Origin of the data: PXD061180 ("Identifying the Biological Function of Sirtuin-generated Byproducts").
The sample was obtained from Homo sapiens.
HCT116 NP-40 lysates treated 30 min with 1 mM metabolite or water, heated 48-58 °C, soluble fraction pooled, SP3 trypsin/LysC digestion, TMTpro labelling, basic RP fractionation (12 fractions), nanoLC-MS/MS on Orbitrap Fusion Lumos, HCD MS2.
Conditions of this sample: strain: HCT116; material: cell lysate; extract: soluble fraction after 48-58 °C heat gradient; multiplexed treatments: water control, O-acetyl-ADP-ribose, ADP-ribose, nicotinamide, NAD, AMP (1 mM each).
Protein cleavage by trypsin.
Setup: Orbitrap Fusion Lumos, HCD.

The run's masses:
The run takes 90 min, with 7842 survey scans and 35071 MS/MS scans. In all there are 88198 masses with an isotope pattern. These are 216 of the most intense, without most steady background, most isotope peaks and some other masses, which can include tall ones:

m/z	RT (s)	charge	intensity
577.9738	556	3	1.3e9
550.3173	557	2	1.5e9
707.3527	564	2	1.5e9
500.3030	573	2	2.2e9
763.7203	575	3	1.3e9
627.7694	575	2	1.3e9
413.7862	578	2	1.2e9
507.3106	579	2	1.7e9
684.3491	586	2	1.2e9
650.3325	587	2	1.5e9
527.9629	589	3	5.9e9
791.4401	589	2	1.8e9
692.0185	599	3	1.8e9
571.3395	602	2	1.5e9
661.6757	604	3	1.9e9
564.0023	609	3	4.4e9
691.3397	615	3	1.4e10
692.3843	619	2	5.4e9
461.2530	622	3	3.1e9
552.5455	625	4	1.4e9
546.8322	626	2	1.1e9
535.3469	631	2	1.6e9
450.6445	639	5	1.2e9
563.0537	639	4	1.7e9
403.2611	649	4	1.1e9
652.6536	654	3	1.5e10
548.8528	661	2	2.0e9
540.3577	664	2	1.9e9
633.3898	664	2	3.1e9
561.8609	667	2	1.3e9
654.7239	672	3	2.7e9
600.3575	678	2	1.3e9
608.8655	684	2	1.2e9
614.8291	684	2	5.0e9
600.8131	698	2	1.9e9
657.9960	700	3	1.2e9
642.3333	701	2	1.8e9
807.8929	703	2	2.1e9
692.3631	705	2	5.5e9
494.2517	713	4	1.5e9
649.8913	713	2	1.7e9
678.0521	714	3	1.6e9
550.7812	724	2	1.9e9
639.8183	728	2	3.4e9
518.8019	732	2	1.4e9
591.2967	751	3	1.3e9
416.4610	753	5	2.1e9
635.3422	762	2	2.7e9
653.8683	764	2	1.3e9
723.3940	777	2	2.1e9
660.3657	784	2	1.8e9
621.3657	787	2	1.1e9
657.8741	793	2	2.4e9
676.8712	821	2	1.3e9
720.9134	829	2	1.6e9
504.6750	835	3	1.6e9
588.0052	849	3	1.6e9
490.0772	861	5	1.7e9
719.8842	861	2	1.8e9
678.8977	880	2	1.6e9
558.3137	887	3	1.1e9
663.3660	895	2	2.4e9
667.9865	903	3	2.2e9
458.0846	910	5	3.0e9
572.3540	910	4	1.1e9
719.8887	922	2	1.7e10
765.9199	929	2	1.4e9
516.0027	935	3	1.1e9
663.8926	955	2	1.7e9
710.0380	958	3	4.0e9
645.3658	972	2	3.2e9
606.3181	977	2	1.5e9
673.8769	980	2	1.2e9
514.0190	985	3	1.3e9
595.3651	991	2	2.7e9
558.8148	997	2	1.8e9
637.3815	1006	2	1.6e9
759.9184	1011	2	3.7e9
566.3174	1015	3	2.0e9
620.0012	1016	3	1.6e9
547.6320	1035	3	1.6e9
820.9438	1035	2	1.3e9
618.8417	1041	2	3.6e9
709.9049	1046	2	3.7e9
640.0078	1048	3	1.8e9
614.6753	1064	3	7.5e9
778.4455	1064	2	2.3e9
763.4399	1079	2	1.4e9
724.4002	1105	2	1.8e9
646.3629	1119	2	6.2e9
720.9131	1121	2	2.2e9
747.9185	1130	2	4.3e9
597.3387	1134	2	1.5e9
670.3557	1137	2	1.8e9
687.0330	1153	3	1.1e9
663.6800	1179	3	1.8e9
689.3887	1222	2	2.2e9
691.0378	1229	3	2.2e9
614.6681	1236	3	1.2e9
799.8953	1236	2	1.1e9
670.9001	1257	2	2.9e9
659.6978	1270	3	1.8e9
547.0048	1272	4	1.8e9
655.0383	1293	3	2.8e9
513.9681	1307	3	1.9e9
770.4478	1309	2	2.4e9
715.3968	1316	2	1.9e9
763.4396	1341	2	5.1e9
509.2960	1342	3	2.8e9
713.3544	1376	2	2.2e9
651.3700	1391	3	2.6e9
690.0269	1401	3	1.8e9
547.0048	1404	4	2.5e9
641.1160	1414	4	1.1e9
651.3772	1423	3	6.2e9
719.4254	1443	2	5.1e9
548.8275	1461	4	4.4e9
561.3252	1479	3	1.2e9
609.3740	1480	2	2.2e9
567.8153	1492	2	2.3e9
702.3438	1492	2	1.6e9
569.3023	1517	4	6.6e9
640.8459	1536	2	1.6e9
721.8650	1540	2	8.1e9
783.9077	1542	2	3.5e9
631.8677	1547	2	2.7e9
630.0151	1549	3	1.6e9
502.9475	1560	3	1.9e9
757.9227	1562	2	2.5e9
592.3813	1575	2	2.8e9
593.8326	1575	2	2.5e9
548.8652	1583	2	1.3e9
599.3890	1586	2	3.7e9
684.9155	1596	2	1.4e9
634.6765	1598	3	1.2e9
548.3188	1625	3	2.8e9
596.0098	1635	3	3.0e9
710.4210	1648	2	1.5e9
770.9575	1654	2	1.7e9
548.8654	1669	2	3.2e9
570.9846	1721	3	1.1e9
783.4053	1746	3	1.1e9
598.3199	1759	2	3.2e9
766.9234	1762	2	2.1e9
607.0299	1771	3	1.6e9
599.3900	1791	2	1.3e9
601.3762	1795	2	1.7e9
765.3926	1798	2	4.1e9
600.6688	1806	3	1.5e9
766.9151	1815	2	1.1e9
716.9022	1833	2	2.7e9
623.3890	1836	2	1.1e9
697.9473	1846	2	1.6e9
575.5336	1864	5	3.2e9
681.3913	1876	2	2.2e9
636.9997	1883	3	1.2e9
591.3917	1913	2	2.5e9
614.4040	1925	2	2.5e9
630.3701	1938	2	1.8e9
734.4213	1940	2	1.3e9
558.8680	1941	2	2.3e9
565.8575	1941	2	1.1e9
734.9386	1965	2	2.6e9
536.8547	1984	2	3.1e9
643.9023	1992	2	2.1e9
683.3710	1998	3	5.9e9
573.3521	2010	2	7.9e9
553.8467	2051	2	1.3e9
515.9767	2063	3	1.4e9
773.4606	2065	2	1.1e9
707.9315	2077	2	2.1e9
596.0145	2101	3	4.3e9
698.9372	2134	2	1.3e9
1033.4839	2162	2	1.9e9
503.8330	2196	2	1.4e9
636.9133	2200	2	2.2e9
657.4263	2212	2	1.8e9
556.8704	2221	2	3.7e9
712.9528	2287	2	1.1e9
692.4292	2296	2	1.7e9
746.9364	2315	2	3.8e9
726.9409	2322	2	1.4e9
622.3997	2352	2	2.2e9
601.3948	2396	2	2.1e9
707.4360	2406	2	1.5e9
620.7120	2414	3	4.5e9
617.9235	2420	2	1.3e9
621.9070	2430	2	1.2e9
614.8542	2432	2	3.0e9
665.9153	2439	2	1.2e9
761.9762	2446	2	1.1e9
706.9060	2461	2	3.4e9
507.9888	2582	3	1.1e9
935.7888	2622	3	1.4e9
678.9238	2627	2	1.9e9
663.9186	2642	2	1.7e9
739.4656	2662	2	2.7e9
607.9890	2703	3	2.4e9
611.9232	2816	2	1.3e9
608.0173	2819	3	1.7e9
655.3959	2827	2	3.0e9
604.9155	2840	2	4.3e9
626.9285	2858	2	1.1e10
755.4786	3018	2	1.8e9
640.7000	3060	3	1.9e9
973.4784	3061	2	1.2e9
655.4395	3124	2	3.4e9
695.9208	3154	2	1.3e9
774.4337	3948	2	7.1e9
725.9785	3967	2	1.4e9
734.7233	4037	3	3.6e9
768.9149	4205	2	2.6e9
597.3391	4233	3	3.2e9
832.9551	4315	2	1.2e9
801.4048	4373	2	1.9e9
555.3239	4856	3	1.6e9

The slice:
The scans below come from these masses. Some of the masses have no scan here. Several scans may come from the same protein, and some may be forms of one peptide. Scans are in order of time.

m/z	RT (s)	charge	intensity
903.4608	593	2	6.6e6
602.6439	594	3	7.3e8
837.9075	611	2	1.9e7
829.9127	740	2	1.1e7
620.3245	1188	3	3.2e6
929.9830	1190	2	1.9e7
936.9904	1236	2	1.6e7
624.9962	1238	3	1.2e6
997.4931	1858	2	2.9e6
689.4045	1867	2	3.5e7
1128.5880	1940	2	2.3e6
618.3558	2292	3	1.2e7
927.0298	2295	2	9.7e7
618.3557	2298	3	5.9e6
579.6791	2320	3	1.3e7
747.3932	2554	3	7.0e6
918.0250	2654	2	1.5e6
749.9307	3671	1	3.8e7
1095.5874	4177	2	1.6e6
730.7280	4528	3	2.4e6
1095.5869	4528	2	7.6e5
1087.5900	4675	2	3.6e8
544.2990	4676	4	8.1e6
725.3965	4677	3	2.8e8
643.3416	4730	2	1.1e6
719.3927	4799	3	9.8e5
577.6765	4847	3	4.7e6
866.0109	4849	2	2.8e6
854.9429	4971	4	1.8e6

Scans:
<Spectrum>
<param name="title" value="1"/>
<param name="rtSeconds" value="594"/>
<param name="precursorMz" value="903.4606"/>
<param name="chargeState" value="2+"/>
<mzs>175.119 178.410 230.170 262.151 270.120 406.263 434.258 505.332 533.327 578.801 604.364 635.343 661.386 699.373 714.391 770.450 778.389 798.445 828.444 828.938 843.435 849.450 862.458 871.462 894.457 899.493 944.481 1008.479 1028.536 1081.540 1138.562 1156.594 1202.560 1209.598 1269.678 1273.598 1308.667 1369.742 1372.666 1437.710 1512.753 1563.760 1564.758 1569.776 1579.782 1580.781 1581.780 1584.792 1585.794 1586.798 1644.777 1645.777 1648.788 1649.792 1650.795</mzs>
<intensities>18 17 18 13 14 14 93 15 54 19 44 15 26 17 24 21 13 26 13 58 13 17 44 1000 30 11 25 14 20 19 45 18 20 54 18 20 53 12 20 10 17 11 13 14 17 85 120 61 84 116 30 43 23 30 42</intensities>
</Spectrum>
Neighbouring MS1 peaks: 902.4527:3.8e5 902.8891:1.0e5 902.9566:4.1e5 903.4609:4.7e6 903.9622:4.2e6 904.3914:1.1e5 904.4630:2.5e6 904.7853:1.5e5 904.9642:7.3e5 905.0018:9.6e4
Suggested sequence: [TMTpro]-EVAGHTEQLQM[Oxidation]SR (99%)
From: Keratin, type I cytoskeletal 19 (KRT19, P08727) (or a close relative)
What each peak is: y1 (175.119), y2 (262.151), a1 (406.263), b1 (434.258), a2 (505.332), b2 (533.327), b8^2+ (578.801), b3 (604.364), b9^2+ (635.343), b4 (661.386), b10^2+ (699.373), y6-CH4SO (714.391), a5 (770.450), y6 (778.389), b5 (798.445), y7-CH4SO (843.435), precursor-CH4SO^2+ (871.462), precursor-H2O^2+ (894.457), b6 (899.493), y8-CH4SO (944.481), y8 (1008.479), b7 (1028.536), y9-CH4SO (1081.540), y10-CH4SO (1138.562), b8 (1156.594), y10 (1202.560), y11-CH4SO (1209.598), b9 (1269.678), y11 (1273.598), y12-CH4SO (1308.667), y12 (1372.666)

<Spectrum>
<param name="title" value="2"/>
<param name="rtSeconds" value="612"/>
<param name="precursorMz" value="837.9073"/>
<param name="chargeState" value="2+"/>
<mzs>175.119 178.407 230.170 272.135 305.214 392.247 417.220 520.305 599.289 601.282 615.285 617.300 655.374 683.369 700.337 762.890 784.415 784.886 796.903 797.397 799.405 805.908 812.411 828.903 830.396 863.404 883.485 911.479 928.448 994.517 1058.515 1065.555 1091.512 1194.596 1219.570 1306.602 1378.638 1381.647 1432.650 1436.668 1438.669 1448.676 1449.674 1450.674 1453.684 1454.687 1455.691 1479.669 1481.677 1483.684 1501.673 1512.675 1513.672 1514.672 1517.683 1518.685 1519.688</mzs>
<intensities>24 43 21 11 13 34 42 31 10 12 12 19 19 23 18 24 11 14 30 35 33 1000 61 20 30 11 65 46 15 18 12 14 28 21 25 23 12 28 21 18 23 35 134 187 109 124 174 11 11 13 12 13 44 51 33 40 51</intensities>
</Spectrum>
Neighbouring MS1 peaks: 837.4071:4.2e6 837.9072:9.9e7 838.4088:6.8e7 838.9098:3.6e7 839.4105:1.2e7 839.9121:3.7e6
Suggested sequence: [TMTpro]-SQYEVM[Oxidation]AEQNR (90%)
From: Keratin, type I cytoskeletal 19 (KRT19, P08727) (or a close relative)
What each peak is: y1 (175.119), y2-NH3 (272.135), tag ion (305.214), b1 (392.247), y3 (417.220), b2 (520.305), y5-H2O (599.289), y5 (617.300), a3 (655.374), b3 (683.369), y6-CH4SO (700.337), a4 (784.415), y7-CH4SO (799.405), precursor-CH4SO^2+ (805.908), b4 (812.411), precursor-H2O^2+ (828.903), y7 (863.404), a5 (883.485), b5 (911.479), y8-CH4SO (928.448), b6-CH4SO (994.517), b6 (1058.515), b7-CH4SO (1065.555), y9-CH4SO (1091.512), b8-CH4SO (1194.596), y10-CH4SO (1219.570)

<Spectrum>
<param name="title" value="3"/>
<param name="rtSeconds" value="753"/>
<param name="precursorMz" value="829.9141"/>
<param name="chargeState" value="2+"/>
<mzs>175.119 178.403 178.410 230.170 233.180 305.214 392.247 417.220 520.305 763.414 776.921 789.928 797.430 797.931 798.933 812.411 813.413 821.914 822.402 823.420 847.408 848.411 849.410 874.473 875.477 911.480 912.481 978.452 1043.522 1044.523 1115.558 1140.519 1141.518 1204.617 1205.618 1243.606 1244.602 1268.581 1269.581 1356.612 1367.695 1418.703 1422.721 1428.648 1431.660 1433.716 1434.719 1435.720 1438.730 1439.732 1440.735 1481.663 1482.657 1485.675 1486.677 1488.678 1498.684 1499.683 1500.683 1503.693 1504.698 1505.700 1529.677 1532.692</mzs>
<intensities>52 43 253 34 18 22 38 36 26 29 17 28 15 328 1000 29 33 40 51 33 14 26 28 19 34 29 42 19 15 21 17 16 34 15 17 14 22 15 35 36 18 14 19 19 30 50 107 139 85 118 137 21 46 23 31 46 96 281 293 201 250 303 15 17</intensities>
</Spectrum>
Against scan 2, the neutral mass is about 15.99 Da lighter. The peaks in common include scan 2's b1, b2, b4, b5, y1 and y3. Moved by the same mass: that scan's y7 to 847.408.
Suggested sequence: [TMTpro]-SQYEVMAEQNR (90%)
From: Keratin, type I cytoskeletal 19 (KRT19, P08727) (or a close relative)
What each peak is: y1 (175.119), tag ion (305.214), b1 (392.247), y3 (417.220), b2 (520.305), b4 (812.411), y7 (847.408), b5 (911.480)

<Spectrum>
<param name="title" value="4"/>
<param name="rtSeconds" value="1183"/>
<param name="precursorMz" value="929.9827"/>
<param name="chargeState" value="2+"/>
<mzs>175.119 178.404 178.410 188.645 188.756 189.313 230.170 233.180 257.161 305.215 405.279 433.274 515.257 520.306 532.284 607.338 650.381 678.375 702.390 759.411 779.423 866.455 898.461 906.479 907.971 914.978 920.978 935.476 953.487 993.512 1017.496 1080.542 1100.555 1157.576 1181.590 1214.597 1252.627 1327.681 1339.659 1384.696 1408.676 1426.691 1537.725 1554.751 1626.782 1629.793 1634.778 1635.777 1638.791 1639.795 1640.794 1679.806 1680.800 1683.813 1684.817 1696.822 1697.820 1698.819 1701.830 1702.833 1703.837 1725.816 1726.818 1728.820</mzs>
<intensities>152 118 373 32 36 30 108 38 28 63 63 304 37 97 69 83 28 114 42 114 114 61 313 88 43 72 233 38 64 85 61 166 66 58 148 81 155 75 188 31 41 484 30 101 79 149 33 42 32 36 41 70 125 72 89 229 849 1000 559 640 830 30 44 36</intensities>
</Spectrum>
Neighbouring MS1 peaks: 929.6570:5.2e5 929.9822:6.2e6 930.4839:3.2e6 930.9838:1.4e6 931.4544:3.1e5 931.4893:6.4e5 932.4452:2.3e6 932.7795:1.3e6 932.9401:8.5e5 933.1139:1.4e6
Suggested sequence: [TMTpro]-QSSATSSFGGLGGGSVR (99%)
From: Keratin, type I cytoskeletal 19 (KRT19, P08727) (or a close relative)
What each peak is: y1 (175.119), y2-NH3 (257.161), tag ion (305.215), a1 (405.279), b1 (433.274), y6-NH3 (515.257), b2 (520.306), y6 (532.284), b3 (607.338), a4 (650.381), b4 (678.375), y8 (702.390), y9 (759.411), b5 (779.423), b6 (866.455), y10 (906.479), precursor-H2O^2+ (920.978), b7-H2O (935.476), b7 (953.487), y11 (993.512), y12 (1080.542), b8 (1100.555), b9 (1157.576), y13 (1181.590), b10 (1214.597), y14 (1252.627), b11 (1327.681), y15 (1339.659), b12 (1384.696), y16-H2O (1408.676), y16 (1426.691)

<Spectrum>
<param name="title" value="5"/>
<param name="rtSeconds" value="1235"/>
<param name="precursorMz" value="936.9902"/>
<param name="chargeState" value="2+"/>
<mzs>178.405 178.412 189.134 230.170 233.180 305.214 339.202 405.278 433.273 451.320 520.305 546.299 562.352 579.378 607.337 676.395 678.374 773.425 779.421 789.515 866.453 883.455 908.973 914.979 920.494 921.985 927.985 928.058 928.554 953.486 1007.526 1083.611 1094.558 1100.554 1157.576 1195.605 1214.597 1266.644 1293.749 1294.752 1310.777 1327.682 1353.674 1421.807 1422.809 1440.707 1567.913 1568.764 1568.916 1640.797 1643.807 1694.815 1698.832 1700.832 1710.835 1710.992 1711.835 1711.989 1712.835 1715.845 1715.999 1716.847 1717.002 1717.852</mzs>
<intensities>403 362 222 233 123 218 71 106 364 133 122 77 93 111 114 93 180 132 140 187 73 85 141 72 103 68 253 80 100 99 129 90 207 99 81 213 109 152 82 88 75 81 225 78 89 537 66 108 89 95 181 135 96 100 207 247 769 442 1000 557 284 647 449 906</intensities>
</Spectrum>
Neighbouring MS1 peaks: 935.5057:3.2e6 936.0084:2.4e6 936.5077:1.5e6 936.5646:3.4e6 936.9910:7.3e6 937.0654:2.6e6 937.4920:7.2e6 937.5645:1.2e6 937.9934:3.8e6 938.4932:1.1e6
Compared with scan 4, this peptide measures about 14.01 Da heavier. Recurring here: scan 4's b4, b5, b6, b7, b8, b9, b10 and b11. Shifted by that mass: scan 4's y1 to 189.134, y6 to 546.299, y9 to 773.425, y10 to 920.494, y11 to 1007.526.
Suggested sequence: [TMTpro]-QSSATSSFGGLGGGSVR[Methyl] (90%)
From: Keratin, type I cytoskeletal 19 (KRT19, P08727) (or a close relative)
What each peak is: y1 (189.134), tag ion (305.214), a1 (405.278), b1 (433.273), b2 (520.305), y6 (546.299), b3 (607.337), b4 (678.374), y9 (773.425), b5 (779.421), b6 (866.453), y10 (920.494), precursor-H2O^2+ (927.985), b7 (953.486), y11 (1007.526), y12 (1094.558), b8 (1100.554), b9 (1157.576), y13 (1195.605), b10 (1214.597), y14 (1266.644), b11 (1327.682), y15 (1353.674), y16 (1440.707), b15-NH3 (1568.764)

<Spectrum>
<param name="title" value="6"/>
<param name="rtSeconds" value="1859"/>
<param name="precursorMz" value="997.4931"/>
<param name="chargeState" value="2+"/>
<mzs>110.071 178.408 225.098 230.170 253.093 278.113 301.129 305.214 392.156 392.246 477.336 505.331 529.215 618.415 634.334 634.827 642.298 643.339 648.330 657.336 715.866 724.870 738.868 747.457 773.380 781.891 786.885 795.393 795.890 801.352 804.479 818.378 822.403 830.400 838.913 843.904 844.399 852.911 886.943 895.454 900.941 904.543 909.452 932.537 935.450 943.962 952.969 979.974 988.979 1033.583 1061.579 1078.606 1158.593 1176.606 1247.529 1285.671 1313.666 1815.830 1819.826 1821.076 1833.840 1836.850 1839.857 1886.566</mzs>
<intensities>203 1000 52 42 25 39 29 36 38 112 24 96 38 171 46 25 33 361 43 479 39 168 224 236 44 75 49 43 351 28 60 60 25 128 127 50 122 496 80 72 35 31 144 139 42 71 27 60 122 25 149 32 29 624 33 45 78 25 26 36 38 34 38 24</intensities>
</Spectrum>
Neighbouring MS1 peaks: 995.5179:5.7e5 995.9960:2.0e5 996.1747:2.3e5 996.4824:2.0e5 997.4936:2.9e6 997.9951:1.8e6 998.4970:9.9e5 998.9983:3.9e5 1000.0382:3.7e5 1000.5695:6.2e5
Suggested sequence: [TMTpro]-SLLEGQEDHYNNLSA (99%)
From: Keratin, type I cytoskeletal 19 (KRT19, P08727) (or a close relative)
What each peak is: immonium H (110.071), internal-DH-CO (225.098), internal-DH (253.093), internal-YN (278.113), internal-HY (301.129), tag ion (305.214), internal-YNN (392.156), b1 (392.246), a2 (477.336), b2 (505.331), internal-HYNN (529.215), b3 (618.415), b9-H2O^2+ (648.330), b9^2+ (657.336), b10^2+ (738.868), b4 (747.457), b11-H2O^2+ (786.885), b11^2+ (795.890), y7-NH3 (801.352), b5 (804.479), y7 (818.378), b12-H2O^2+ (843.904), b12-NH3^2+ (844.399), b12^2+ (852.911), b13-NH3^2+ (900.941), a6 (904.543), b13^2+ (909.452), b6 (932.537), b14-H2O^2+ (943.962), b14^2+ (952.969), precursor-NH3^2+ (988.979), a7 (1033.583), b7 (1061.579), b8-H2O (1158.593), b8 (1176.606), y11 (1247.529), a9 (1285.671), b9 (1313.666)

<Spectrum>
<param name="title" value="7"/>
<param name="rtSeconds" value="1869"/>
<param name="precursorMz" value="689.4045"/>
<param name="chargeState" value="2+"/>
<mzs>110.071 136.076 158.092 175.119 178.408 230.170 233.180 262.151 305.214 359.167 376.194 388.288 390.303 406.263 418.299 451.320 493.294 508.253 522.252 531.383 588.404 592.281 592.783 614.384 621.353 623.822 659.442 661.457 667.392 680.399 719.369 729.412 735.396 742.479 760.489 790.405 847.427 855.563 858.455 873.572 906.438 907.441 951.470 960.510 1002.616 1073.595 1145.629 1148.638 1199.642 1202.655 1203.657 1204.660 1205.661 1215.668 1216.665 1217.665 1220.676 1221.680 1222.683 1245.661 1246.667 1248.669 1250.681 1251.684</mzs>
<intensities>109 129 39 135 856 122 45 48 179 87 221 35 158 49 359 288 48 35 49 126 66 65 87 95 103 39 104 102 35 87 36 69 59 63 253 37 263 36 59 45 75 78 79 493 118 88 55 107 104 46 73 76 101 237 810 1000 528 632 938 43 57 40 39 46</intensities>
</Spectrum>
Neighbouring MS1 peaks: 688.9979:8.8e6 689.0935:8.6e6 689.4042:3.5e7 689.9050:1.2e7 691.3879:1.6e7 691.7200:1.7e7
Suggested sequence: [TMTpro]-ILGATIENSR (99%)
From: Keratin, type I cytoskeletal 19 (KRT19, P08727) (or a close relative)
What each peak is: y1-NH3 (158.092), y1 (175.119), y2 (262.151), tag ion (305.214), y3-NH3 (359.167), y3 (376.194), a1 (390.303), b1 (418.299), b2 (531.383), b3 (588.404), b4 (659.442), precursor-H2O^2+ (680.399), y6 (719.369), b5-H2O (742.479), b5 (760.489), y7 (790.405), y8 (847.427), b6-H2O (855.563), b6 (873.572), y9 (960.510), b7 (1002.616)

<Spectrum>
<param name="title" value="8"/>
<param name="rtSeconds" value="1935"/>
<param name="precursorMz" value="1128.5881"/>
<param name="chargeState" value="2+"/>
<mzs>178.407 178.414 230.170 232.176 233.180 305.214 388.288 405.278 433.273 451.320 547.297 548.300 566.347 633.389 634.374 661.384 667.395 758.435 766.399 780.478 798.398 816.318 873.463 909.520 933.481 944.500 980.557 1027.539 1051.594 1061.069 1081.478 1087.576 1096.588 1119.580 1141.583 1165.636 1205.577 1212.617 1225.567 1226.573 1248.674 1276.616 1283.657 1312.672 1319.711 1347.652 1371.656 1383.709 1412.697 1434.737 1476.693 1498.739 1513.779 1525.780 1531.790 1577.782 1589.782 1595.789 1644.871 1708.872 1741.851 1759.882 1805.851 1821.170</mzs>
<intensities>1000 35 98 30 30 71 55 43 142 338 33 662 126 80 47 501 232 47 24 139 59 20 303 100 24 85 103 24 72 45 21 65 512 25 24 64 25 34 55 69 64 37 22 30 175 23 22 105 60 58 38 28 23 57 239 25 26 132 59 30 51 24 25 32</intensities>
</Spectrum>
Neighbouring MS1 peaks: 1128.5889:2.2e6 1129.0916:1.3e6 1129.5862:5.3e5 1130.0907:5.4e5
Suggested sequence: [TMTpro]-QDLPN[Deamidated]AM[Oxidation]NAAEITDK[TMTpro] (99%)
From: ADP-ribosylation factor 3 (ARF3, P61204) (or a close relative)
What each peak is: tag ion (305.214), a1 (405.278), b1 (433.273), y1 (451.320), b2 (548.300), y2 (566.347), a3 (633.389), b3 (661.384), y3 (667.395), b4 (758.435), y12-CH4SO^2+ (766.399), y4 (780.478), y12^2+ (798.398), b5 (873.463), y5 (909.520), b6 (944.500), y6 (980.557), b7-CH4SO (1027.539), y7 (1051.594), precursor-CH4SO^2+ (1096.588), precursor-H2O^2+ (1119.580), b8-CH4SO (1141.583), y8 (1165.636), b8 (1205.577), b9-CH4SO (1212.617), y9-CH4SO (1248.674), b9 (1276.616), b10-CH4SO (1283.657), y9 (1312.672), y10-CH4SO (1319.711), b10 (1347.652), y10 (1383.709), b11-CH4SO (1412.697), y11-CH4SO (1434.737), b11 (1476.693), y11 (1498.739), b12-CH4SO (1525.780), y12-CH4SO (1531.790), y12-H2O (1577.782), b12 (1589.782), y12 (1595.789), y13-CH4SO (1644.871), y13 (1708.872), b14-CH4SO (1741.851), b14 (1805.851)

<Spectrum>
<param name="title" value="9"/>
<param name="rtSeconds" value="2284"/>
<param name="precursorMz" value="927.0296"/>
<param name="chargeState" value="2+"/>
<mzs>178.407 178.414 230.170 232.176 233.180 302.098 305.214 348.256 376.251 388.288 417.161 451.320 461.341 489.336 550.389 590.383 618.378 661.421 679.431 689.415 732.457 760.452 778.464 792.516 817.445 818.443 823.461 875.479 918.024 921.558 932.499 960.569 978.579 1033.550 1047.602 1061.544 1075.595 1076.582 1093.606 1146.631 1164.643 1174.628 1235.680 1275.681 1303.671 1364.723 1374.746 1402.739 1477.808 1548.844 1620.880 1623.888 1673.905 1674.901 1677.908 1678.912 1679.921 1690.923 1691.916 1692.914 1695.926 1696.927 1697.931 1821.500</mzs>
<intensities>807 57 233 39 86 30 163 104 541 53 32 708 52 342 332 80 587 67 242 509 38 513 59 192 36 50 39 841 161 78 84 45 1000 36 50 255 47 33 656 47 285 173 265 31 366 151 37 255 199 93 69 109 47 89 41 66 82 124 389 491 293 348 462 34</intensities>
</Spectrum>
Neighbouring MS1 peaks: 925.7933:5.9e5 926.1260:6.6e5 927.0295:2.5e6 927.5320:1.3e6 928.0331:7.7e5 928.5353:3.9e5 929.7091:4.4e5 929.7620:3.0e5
Suggested sequence: [TMTpro]-ALEAAN[Deamidated]GELEVK[TMTpro] (99%)
From: Keratin, type I cytoskeletal 19 (KRT19, P08727) (or a close relative)
What each peak is: internal-N[Deamidated]GE (302.098), tag ion (305.214), a1 (348.256), b1 (376.251), y1 (451.320), a2 (461.341), b2 (489.336), y2 (550.389), a3 (590.383), b3 (618.378), y3-H2O (661.421), y3 (679.431), b4 (689.415), a5 (732.457), b5 (760.452), y4 (792.516), b6 (875.479), precursor-H2O^2+ (918.024), y5 (921.558), b7 (932.499), y6-H2O (960.569), y6 (978.579), a8 (1033.550), b8 (1061.544), y7-H2O (1075.595), y7-NH3 (1076.582), y7 (1093.606), y8-H2O (1146.631), y8 (1164.643), b9 (1174.628), y9 (1235.680), a10 (1275.681), b10 (1303.671), y10 (1364.723), a11 (1374.746), b11 (1402.739), y11 (1477.808)

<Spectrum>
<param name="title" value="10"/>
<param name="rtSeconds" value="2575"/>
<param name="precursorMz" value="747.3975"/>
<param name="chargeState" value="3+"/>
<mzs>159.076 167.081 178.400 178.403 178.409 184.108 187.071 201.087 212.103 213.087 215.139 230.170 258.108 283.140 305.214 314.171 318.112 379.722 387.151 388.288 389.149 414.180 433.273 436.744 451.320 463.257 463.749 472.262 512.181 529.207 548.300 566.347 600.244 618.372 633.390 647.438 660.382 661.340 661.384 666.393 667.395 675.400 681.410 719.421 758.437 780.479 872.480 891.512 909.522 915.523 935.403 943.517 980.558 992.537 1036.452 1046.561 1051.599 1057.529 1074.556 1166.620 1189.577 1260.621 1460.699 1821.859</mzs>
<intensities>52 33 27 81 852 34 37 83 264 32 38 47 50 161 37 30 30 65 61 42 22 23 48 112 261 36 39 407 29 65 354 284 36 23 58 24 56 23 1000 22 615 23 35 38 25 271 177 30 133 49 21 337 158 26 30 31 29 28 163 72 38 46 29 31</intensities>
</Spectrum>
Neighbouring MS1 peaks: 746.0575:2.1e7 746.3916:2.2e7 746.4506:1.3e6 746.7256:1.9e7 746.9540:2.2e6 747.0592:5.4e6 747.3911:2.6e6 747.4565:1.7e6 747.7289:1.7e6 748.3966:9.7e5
Against scan 8, the neutral mass is about 15.99 Da lighter. The peaks in common include scan 8's b4, y1, y2, y3, y4, y5, y6 and y7. Shifted by that mass: scan 8's b8 to 1189.577, b9 to 1260.621, b11 to 1460.699.
Suggested sequence: [TMTpro]-QDLPNAMN[Deamidated]AAEITDK[TMTpro] (99%)
From: ADP-ribosylation factor 3 (ARF3, P61204) (or a close relative)
What each peak is: internal-N[Deamidated]A-CO (159.076), internal-PN-CO (184.108), internal-N[Deamidated]A (187.071), internal-AE (201.087), internal-PN (212.103), internal-IT (215.139), internal-N[Deamidated]AA (258.108), internal-PNA (283.140), tag ion (305.214), internal-AEI (314.171), internal-AMN[Deamidated] (318.112), internal-N[Deamidated]AAE (387.151), internal-AMN[Deamidated]A (389.149), internal-PNAM (414.180), b1 (433.273), y1 (451.320), internal-PNAMN[Deamidated] (529.207), b2 (548.300), y2 (566.347), internal-PNAMN[Deamidated]A (600.244), a3 (633.390), b3 (661.384), y3 (667.395), b4 (758.437), y4 (780.479), b5 (872.480), y5-H2O (891.512), y5 (909.522), a6 (915.523), b6 (943.517), y6 (980.558), a7 (1046.561), y7 (1051.599), b7-NH3 (1057.529), b7 (1074.556), y8 (1166.620), b8 (1189.577), b9 (1260.621), b11 (1460.699)

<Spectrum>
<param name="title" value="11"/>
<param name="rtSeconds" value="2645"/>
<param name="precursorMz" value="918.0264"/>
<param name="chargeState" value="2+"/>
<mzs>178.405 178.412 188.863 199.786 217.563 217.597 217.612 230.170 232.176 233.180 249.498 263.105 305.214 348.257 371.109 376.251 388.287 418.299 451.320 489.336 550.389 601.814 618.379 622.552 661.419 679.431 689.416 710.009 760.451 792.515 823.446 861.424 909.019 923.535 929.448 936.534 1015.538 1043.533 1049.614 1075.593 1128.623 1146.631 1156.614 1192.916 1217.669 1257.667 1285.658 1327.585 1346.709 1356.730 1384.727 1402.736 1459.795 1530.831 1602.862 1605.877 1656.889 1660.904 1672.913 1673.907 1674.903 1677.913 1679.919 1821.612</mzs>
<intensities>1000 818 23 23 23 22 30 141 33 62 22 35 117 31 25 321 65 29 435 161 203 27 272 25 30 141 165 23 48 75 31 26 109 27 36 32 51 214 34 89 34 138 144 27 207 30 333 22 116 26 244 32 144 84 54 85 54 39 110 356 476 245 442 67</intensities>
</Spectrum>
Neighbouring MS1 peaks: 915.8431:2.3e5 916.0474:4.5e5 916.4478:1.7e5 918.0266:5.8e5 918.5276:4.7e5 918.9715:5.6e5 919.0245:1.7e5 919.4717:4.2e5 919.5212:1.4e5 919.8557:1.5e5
Relative to scan 9, this peptide measures about 18.01 Da lighter. Recurring here: that scan's b2, b3, b4, b5, y1, y2, y3 and y4. Moved by the same mass: that scan's b8 to 1043.533, b9 to 1156.614, b10 to 1285.658, b11 to 1384.727, y7 to 1075.593.
Suggested sequence: [TMTpro]-ALEAAN[Ammonia-loss]GELEVK[TMTpro] (70%)
From: Keratin, type I cytoskeletal 19 (KRT19, P08727) (or a close relative), if the peptide is right
What each peak is: tag ion (305.214), a1 (348.257), b1 (376.251), y1 (451.320), b2 (489.336), y2 (550.389), b3 (618.379), y3-H2O (661.419), y3 (679.431), b4 (689.416), b5 (760.451), y4 (792.515), precursor-H2O^2+ (909.019), a8 (1015.538), b8 (1043.533), y7 (1075.593), y8-H2O (1128.623), y8 (1146.631), b9 (1156.614), y9 (1217.669), a10 (1257.667), b10 (1285.658), y10 (1346.709), a11 (1356.730), b11 (1384.727), y11 (1459.795)

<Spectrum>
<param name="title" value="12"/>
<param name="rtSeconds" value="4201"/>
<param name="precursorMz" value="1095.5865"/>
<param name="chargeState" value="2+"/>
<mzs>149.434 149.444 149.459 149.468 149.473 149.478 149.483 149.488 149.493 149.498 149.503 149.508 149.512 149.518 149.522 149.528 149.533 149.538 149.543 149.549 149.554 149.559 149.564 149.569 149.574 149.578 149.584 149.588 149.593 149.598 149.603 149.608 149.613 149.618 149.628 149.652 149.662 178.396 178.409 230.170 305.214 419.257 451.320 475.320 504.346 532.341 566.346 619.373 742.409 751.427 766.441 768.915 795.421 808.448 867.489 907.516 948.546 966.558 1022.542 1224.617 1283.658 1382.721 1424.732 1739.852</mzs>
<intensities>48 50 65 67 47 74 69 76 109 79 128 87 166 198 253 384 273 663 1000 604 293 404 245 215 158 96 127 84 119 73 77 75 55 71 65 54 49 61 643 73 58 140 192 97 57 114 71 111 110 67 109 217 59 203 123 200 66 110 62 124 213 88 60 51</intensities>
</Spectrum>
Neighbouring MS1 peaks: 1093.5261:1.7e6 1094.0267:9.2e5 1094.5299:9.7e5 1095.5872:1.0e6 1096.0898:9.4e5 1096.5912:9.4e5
Suggested sequence: [TMTpro]-NISFTVW[Oxidation]DVGGQDK[TMTpro] (90%)
From: ADP-ribosylation factor 3 (ARF3, P61204) (or a close relative)
What each peak is: tag ion (305.214), b1 (419.257), y1 (451.320), a2 (504.346), b2 (532.341), y2 (566.346), b3 (619.373), y4 (751.427), b4 (766.441), y5 (808.448), b5 (867.489), y6 (907.516), b6-H2O (948.546), b6 (966.558), y7 (1022.542), y8 (1224.617), b8 (1283.658), b9 (1382.721), y10 (1424.732), b13 (1739.852)

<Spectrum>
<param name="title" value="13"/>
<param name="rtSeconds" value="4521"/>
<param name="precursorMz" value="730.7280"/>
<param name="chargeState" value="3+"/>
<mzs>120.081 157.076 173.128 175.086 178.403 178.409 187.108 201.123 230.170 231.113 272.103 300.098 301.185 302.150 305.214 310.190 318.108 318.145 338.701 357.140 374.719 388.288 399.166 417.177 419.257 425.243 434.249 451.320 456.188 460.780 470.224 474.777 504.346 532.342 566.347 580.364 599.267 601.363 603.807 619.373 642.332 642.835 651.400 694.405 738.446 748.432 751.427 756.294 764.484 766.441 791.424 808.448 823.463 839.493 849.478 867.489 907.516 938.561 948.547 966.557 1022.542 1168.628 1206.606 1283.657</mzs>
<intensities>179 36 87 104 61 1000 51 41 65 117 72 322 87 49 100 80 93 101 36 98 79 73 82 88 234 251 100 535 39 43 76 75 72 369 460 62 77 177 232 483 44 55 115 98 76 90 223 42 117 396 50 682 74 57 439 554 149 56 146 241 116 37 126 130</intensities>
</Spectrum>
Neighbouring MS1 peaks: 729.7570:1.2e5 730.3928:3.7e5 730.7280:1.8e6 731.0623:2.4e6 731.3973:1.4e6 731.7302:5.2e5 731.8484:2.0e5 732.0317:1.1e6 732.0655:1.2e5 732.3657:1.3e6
The same neutral mass as scan 12, in a different charge state, but 5 min later. The peaks in common include scan 12's b6, b8, y1, y2, y4, y5, y6 and y7.
Suggested sequence: [TMTpro]-NISFTVW[Oxidation]DVGGQDK[TMTpro] (90%)
From: ADP-ribosylation factor 3 (ARF3, P61204) (or a close relative)
What each peak is: immonium F (120.081), internal-IS-CO (173.128), internal-IS (201.123), internal-VW[Oxidation] (302.150), tag ion (305.214), internal-W[Oxidation]D (318.108), y3-H2O^2+ (338.701), internal-VW[Oxidation]D (417.177), b1 (419.257), y1 (451.320), a2 (504.346), b2 (532.342), y2 (566.347), b3-H2O (601.363), y8-H2O^2+ (603.807), b3 (619.373), y3 (694.405), a4 (738.446), b4-H2O (748.432), y4 (751.427), b4 (766.441), y5-NH3 (791.424), y5 (808.448), a5 (839.493), b5-H2O (849.478), b5 (867.489), y6 (907.516), a6 (938.561), b6-H2O (948.547), b6 (966.557), y7 (1022.542), b7 (1168.628), y8-H2O (1206.606), b8 (1283.657)

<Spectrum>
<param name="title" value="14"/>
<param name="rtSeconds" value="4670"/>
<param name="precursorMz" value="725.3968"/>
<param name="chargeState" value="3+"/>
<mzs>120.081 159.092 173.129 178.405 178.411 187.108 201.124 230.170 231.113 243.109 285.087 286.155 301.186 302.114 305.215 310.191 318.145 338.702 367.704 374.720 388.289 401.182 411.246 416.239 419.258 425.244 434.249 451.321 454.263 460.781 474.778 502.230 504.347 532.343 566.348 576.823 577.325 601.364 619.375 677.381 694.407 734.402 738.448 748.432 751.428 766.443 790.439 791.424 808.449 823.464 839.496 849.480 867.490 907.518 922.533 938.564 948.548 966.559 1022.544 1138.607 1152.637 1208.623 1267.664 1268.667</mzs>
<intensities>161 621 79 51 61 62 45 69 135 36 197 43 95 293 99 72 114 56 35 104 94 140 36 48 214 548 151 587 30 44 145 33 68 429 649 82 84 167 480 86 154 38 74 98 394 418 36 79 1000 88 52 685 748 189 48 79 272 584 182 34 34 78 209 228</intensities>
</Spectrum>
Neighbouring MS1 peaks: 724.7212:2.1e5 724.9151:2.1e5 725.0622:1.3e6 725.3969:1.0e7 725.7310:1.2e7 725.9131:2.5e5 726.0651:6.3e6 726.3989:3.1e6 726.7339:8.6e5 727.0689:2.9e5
Compared with scan 12, this peptide measures about 15.99 Da lighter. The peaks in common include that scan's b5, b6, y1, y2, y4, y5, y6 and y7. Moved by the same mass: scan 12's b8 to 1267.664, y8 to 1208.623.
Suggested sequence: [TMTpro]-NISFTVWDVGGQDK[TMTpro] (99%)
From: ADP-ribosylation factor 3 (ARF3, P61204) (or a close relative)
What each peak is: immonium F (120.081), immonium W (159.092), internal-IS-CO (173.129), internal-IS (201.124), internal-GGQ (243.109), internal-VW (286.155), internal-WD (302.114), tag ion (305.215), y3-H2O^2+ (338.702), y4-NH3^2+ (367.704), internal-VWD (401.182), b1 (419.258), y1 (451.321), y6^2+ (454.263), internal-TVWD (502.230), a2 (504.347), b2 (532.343), y2 (566.348), b3-H2O (601.364), b3 (619.375), y3-NH3 (677.381), y3 (694.407), y4-NH3 (734.402), a4 (738.448), b4-H2O (748.432), y4 (751.428), b4 (766.443), y5-H2O (790.439), y5-NH3 (791.424), y5 (808.449), a5 (839.496), b5-H2O (849.480), b5 (867.490), y6 (907.518), a6 (938.564), b6-H2O (948.548), b6 (966.559), y7 (1022.544), b7 (1152.637), y8 (1208.623), b8 (1267.664), b8 13C (1268.667)

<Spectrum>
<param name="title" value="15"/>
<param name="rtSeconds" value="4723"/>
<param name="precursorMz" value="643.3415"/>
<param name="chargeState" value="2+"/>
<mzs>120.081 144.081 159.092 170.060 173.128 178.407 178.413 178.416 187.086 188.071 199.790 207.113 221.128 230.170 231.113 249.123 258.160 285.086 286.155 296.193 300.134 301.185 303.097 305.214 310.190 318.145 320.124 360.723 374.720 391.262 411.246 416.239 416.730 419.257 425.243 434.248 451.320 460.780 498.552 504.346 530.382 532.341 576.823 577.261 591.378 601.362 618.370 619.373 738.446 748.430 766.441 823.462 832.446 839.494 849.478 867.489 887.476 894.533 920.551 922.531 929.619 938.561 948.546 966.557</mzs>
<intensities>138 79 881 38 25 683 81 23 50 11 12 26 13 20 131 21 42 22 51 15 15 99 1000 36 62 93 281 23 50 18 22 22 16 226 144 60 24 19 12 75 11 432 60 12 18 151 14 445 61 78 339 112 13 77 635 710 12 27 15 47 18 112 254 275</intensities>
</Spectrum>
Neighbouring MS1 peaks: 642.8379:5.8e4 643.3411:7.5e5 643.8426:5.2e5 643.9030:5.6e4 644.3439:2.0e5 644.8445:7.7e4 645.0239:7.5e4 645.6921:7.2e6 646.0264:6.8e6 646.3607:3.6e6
Against scan 14, this peptide measures about 888.50 Da lighter. Shared peaks include scan 14's b1, b2, b3, b4, b5 and b6. Shifted by that mass: that scan's y8 to 320.124 (y2 here).
Suggested sequence: [TMTpro]-NISFTVWD (99%)
From: ADP-ribosylation factor 3 (ARF3, P61204) (or a close relative)
What each peak is: immonium F (120.081), immonium W (159.092), internal-FT-CO (221.128), internal-FT-H2O (231.113), internal-FT (249.123), internal-VW-CO (258.160), internal-VW (286.155), tag ion (305.214), y2 (320.124), a1 (391.262), b1 (419.257), a2 (504.346), b2 (532.341), a3 (591.378), b3-H2O (601.362), b3 (619.373), a4 (738.446), b4-H2O (748.430), b4 (766.441), a5 (839.494), b5-H2O (849.478), b5 (867.489), a6 (938.561), b6-H2O (948.546), b6 (966.557)

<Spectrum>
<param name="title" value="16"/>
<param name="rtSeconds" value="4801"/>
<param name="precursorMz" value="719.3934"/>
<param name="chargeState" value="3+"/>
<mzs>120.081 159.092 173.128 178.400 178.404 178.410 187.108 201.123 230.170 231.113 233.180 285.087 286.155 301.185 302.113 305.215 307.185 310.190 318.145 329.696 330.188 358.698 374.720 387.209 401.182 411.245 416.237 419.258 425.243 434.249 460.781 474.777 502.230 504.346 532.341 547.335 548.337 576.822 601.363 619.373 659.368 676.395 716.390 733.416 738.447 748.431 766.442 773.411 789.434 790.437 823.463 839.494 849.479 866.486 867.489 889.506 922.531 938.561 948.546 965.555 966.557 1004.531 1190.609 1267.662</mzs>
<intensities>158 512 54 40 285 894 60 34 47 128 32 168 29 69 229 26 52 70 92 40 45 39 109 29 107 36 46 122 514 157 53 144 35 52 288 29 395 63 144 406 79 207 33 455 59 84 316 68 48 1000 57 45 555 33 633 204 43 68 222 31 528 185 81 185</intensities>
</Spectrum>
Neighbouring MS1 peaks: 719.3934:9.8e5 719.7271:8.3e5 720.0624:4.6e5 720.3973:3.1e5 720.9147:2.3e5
Compared with scan 14, this peptide measures about 18.01 Da lighter. The peaks in common include scan 14's b1, b2, b3, b4, b5, b6 and b8. Moved by the same mass: scan 14's y2 to 548.337, y3 to 676.395, y4 to 733.416, y5 to 790.437, y6 to 889.506.
Suggested sequence: [TMTpro]-NISFTVWDVGGQD[Dehydrated]K[TMTpro] (90%)
From: ADP-ribosylation factor 3 (ARF3, P61204) (or a close relative)
What each peak is: immonium F (120.081), immonium W (159.092), internal-IS-CO (173.128), internal-IS (201.123), internal-VW (286.155), internal-WD (302.113), tag ion (305.215), y3-H2O^2+ (329.696), y3-NH3^2+ (330.188), y4-NH3^2+ (358.698), y5-NH3^2+ (387.209), internal-VWD (401.182), b1 (419.258), internal-TVWD (502.230), a2 (504.346), b2 (532.341), y2 (548.337), b3-H2O (601.363), b3 (619.373), y3-NH3 (659.368), y3 (676.395), y4-NH3 (716.390), y4 (733.416), a4 (738.447), b4-H2O (748.431), b4 (766.442), y5-NH3 (773.411), y5 (790.437), a5 (839.494), b5-H2O (849.479), b5 (867.489), y6 (889.506), a6 (938.561), b6-H2O (948.546), b6 (966.557), y7 (1004.531), y8 (1190.609), b8 (1267.662)

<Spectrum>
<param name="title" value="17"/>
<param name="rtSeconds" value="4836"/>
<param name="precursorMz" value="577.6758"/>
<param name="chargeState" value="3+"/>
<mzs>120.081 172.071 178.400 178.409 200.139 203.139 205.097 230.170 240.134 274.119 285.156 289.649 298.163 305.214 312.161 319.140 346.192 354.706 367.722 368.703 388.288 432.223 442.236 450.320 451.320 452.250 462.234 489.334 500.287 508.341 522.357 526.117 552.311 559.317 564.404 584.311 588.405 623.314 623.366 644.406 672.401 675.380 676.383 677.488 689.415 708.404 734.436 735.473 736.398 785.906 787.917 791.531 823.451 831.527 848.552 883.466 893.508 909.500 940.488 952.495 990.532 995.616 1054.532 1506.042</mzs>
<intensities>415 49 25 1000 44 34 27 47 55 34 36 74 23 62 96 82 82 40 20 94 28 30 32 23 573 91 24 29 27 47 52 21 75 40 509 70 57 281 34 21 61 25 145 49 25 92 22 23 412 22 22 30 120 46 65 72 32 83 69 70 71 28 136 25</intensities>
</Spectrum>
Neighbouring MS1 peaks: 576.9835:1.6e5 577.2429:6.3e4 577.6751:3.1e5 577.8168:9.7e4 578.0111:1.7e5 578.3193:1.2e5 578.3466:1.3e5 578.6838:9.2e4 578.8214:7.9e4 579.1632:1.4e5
Suggested sequence: [TMTpro]-M[Oxidation]GNIFGNLLK[TMTpro] (99%)
From: ADP-ribosylation factor 3 (ARF3, P61204)
What each peak is: immonium F (120.081), internal-GN (172.071), internal-FG (205.097), internal-GNI (285.156), tag ion (305.214), internal-FGN (319.140), internal-GNIF (432.223), y1 (451.320), b1 (452.250), b3-CH4SO (559.317), y2 (564.404), b3 (623.314), b4-CH4SO (672.401), y3 (677.488), a4 (708.404), b4 (736.398), y4 (791.531), y5-NH3 (831.527), y5 (848.552), b5 (883.466), b6 (940.488), b7-CH4SO (990.532), y6 (995.616), b7 (1054.532)

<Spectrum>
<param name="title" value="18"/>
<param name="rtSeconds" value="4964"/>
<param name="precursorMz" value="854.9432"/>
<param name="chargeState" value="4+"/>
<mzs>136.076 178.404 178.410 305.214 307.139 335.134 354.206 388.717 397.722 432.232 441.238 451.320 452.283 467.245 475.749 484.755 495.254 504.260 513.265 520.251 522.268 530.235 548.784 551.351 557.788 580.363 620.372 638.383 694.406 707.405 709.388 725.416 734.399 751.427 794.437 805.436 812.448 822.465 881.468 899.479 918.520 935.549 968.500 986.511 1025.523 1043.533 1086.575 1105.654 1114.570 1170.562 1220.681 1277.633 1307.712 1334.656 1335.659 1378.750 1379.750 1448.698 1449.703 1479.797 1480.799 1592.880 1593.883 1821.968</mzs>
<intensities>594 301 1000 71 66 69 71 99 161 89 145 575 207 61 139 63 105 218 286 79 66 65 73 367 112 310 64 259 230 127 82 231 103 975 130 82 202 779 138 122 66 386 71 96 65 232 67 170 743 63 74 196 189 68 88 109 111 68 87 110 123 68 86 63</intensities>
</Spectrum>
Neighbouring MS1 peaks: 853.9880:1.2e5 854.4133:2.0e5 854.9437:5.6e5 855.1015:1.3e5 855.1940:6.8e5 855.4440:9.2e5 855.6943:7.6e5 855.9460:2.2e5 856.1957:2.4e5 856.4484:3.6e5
Suggested sequence: [TMTpro]-FVSSSSSGAYGGGYGGVLTASDGLLAGNEK[TMTpro] (99%)
From: Keratin, type I cytoskeletal 19 (KRT19, P08727) (or a close relative)
What each peak is: immonium Y (136.076), tag ion (305.214), internal-YGGG (335.134), y1 (451.320), b1 (452.283), b2 (551.351), y2 (580.363), b3-H2O (620.372), b3 (638.383), y3 (694.406), b4-H2O (707.405), b4 (725.416), y4-NH3 (734.399), y4 (751.427), b5-H2O (794.437), y5-NH3 (805.436), b5 (812.448), y5 (822.465), b6-H2O (881.468), b6 (899.479), y6-NH3 (918.520), y6 (935.549), b7-H2O (968.500), b7 (986.511), b8-H2O (1025.523), b8 (1043.533), a9 (1086.575), y8 (1105.654), b9 (1114.570), y9 (1220.681), b10 (1277.633), y10 (1307.712), b11 (1334.656), b11 13C (1335.659), y11 (1378.750), y11 13C (1379.750), b13 (1448.698), b13 13C (1449.703), y12 (1479.797), y12 13C (1480.799), y13 (1592.880), y13 13C (1593.883)

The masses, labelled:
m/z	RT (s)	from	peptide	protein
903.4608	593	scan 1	[TMTpro]-EVAGHTEQLQM[Oxidation]SR	KRT19 (or a close relative)
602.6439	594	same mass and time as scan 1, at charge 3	[TMTpro]-EVAGHTEQLQM[Oxidation]SR	KRT19 (or a close relative)
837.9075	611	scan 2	[TMTpro]-SQYEVM[Oxidation]AEQNR	KRT19 (or a close relative)
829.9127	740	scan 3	[TMTpro]-SQYEVMAEQNR	KRT19 (or a close relative)
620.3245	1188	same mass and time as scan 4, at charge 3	[TMTpro]-QSSATSSFGGLGGGSVR	KRT19 (or a close relative)
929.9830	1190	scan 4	[TMTpro]-QSSATSSFGGLGGGSVR	KRT19 (or a close relative)
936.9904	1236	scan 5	[TMTpro]-QSSATSSFGGLGGGSVR[Methyl]	KRT19 (or a close relative)
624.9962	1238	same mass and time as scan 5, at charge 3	[TMTpro]-QSSATSSFGGLGGGSVR[Methyl]	KRT19 (or a close relative)
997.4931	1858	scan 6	[TMTpro]-SLLEGQEDHYNNLSA	KRT19 (or a close relative)
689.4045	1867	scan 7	[TMTpro]-ILGATIENSR	KRT19 (or a close relative)
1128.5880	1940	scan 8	[TMTpro]-QDLPN[Deamidated]AM[Oxidation]NAAEITDK[TMTpro]	ARF3 (or a close relative)
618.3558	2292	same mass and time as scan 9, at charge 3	[TMTpro]-ALEAAN[Deamidated]GELEVK[TMTpro]	KRT19 (or a close relative)
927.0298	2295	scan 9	[TMTpro]-ALEAAN[Deamidated]GELEVK[TMTpro]	KRT19 (or a close relative)
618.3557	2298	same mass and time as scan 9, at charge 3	[TMTpro]-ALEAAN[Deamidated]GELEVK[TMTpro]	KRT19 (or a close relative)
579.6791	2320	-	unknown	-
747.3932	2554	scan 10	[TMTpro]-QDLPNAMN[Deamidated]AAEITDK[TMTpro]	ARF3 (or a close relative)
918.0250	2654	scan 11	[TMTpro]-ALEAAN[Ammonia-loss]GELEVK[TMTpro] (uncertain)	KRT19 (or a close relative), if the peptide is right
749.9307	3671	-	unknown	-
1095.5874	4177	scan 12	[TMTpro]-NISFTVW[Oxidation]DVGGQDK[TMTpro]	ARF3 (or a close relative)
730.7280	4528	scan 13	[TMTpro]-NISFTVW[Oxidation]DVGGQDK[TMTpro]	ARF3 (or a close relative)
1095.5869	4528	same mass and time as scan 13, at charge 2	[TMTpro]-NISFTVW[Oxidation]DVGGQDK[TMTpro]	ARF3 (or a close relative)
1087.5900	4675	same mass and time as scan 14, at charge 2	[TMTpro]-NISFTVWDVGGQDK[TMTpro]	ARF3 (or a close relative)
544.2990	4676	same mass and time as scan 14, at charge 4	[TMTpro]-NISFTVWDVGGQDK[TMTpro]	ARF3 (or a close relative)
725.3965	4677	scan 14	[TMTpro]-NISFTVWDVGGQDK[TMTpro]	ARF3 (or a close relative)
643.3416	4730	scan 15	[TMTpro]-NISFTVWD	ARF3 (or a close relative)
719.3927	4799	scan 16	[TMTpro]-NISFTVWDVGGQD[Dehydrated]K[TMTpro]	ARF3 (or a close relative)
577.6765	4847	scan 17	[TMTpro]-M[Oxidation]GNIFGNLLK[TMTpro]	ARF3
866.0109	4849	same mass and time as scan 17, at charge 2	[TMTpro]-M[Oxidation]GNIFGNLLK[TMTpro]	ARF3
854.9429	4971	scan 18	[TMTpro]-FVSSSSSGAYGGGYGGVLTASDGLLAGNEK[TMTpro]	KRT19 (or a close relative)

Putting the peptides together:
- Scans 1, 2, 3, 4, 5, 6, 7, 9 and 18: 7 peptides of Keratin, type I cytoskeletal 19 (KRT19, P08727). These scans cover residues 8-24, 52-81, 100-111, 141-150, 254-264, 281-293 and 382-396 of its 400 residues. Scan 11 may belong here too.
- Scans 8, 10, 12, 13, 14, 15, 16 and 17: 4 peptides of ADP-ribosylation factor 3 (ARF3, P61204). These scans cover residues 1-10, 60-73 and 128-142 of its 181 residues. 3 of the peptides could also come from a close relative.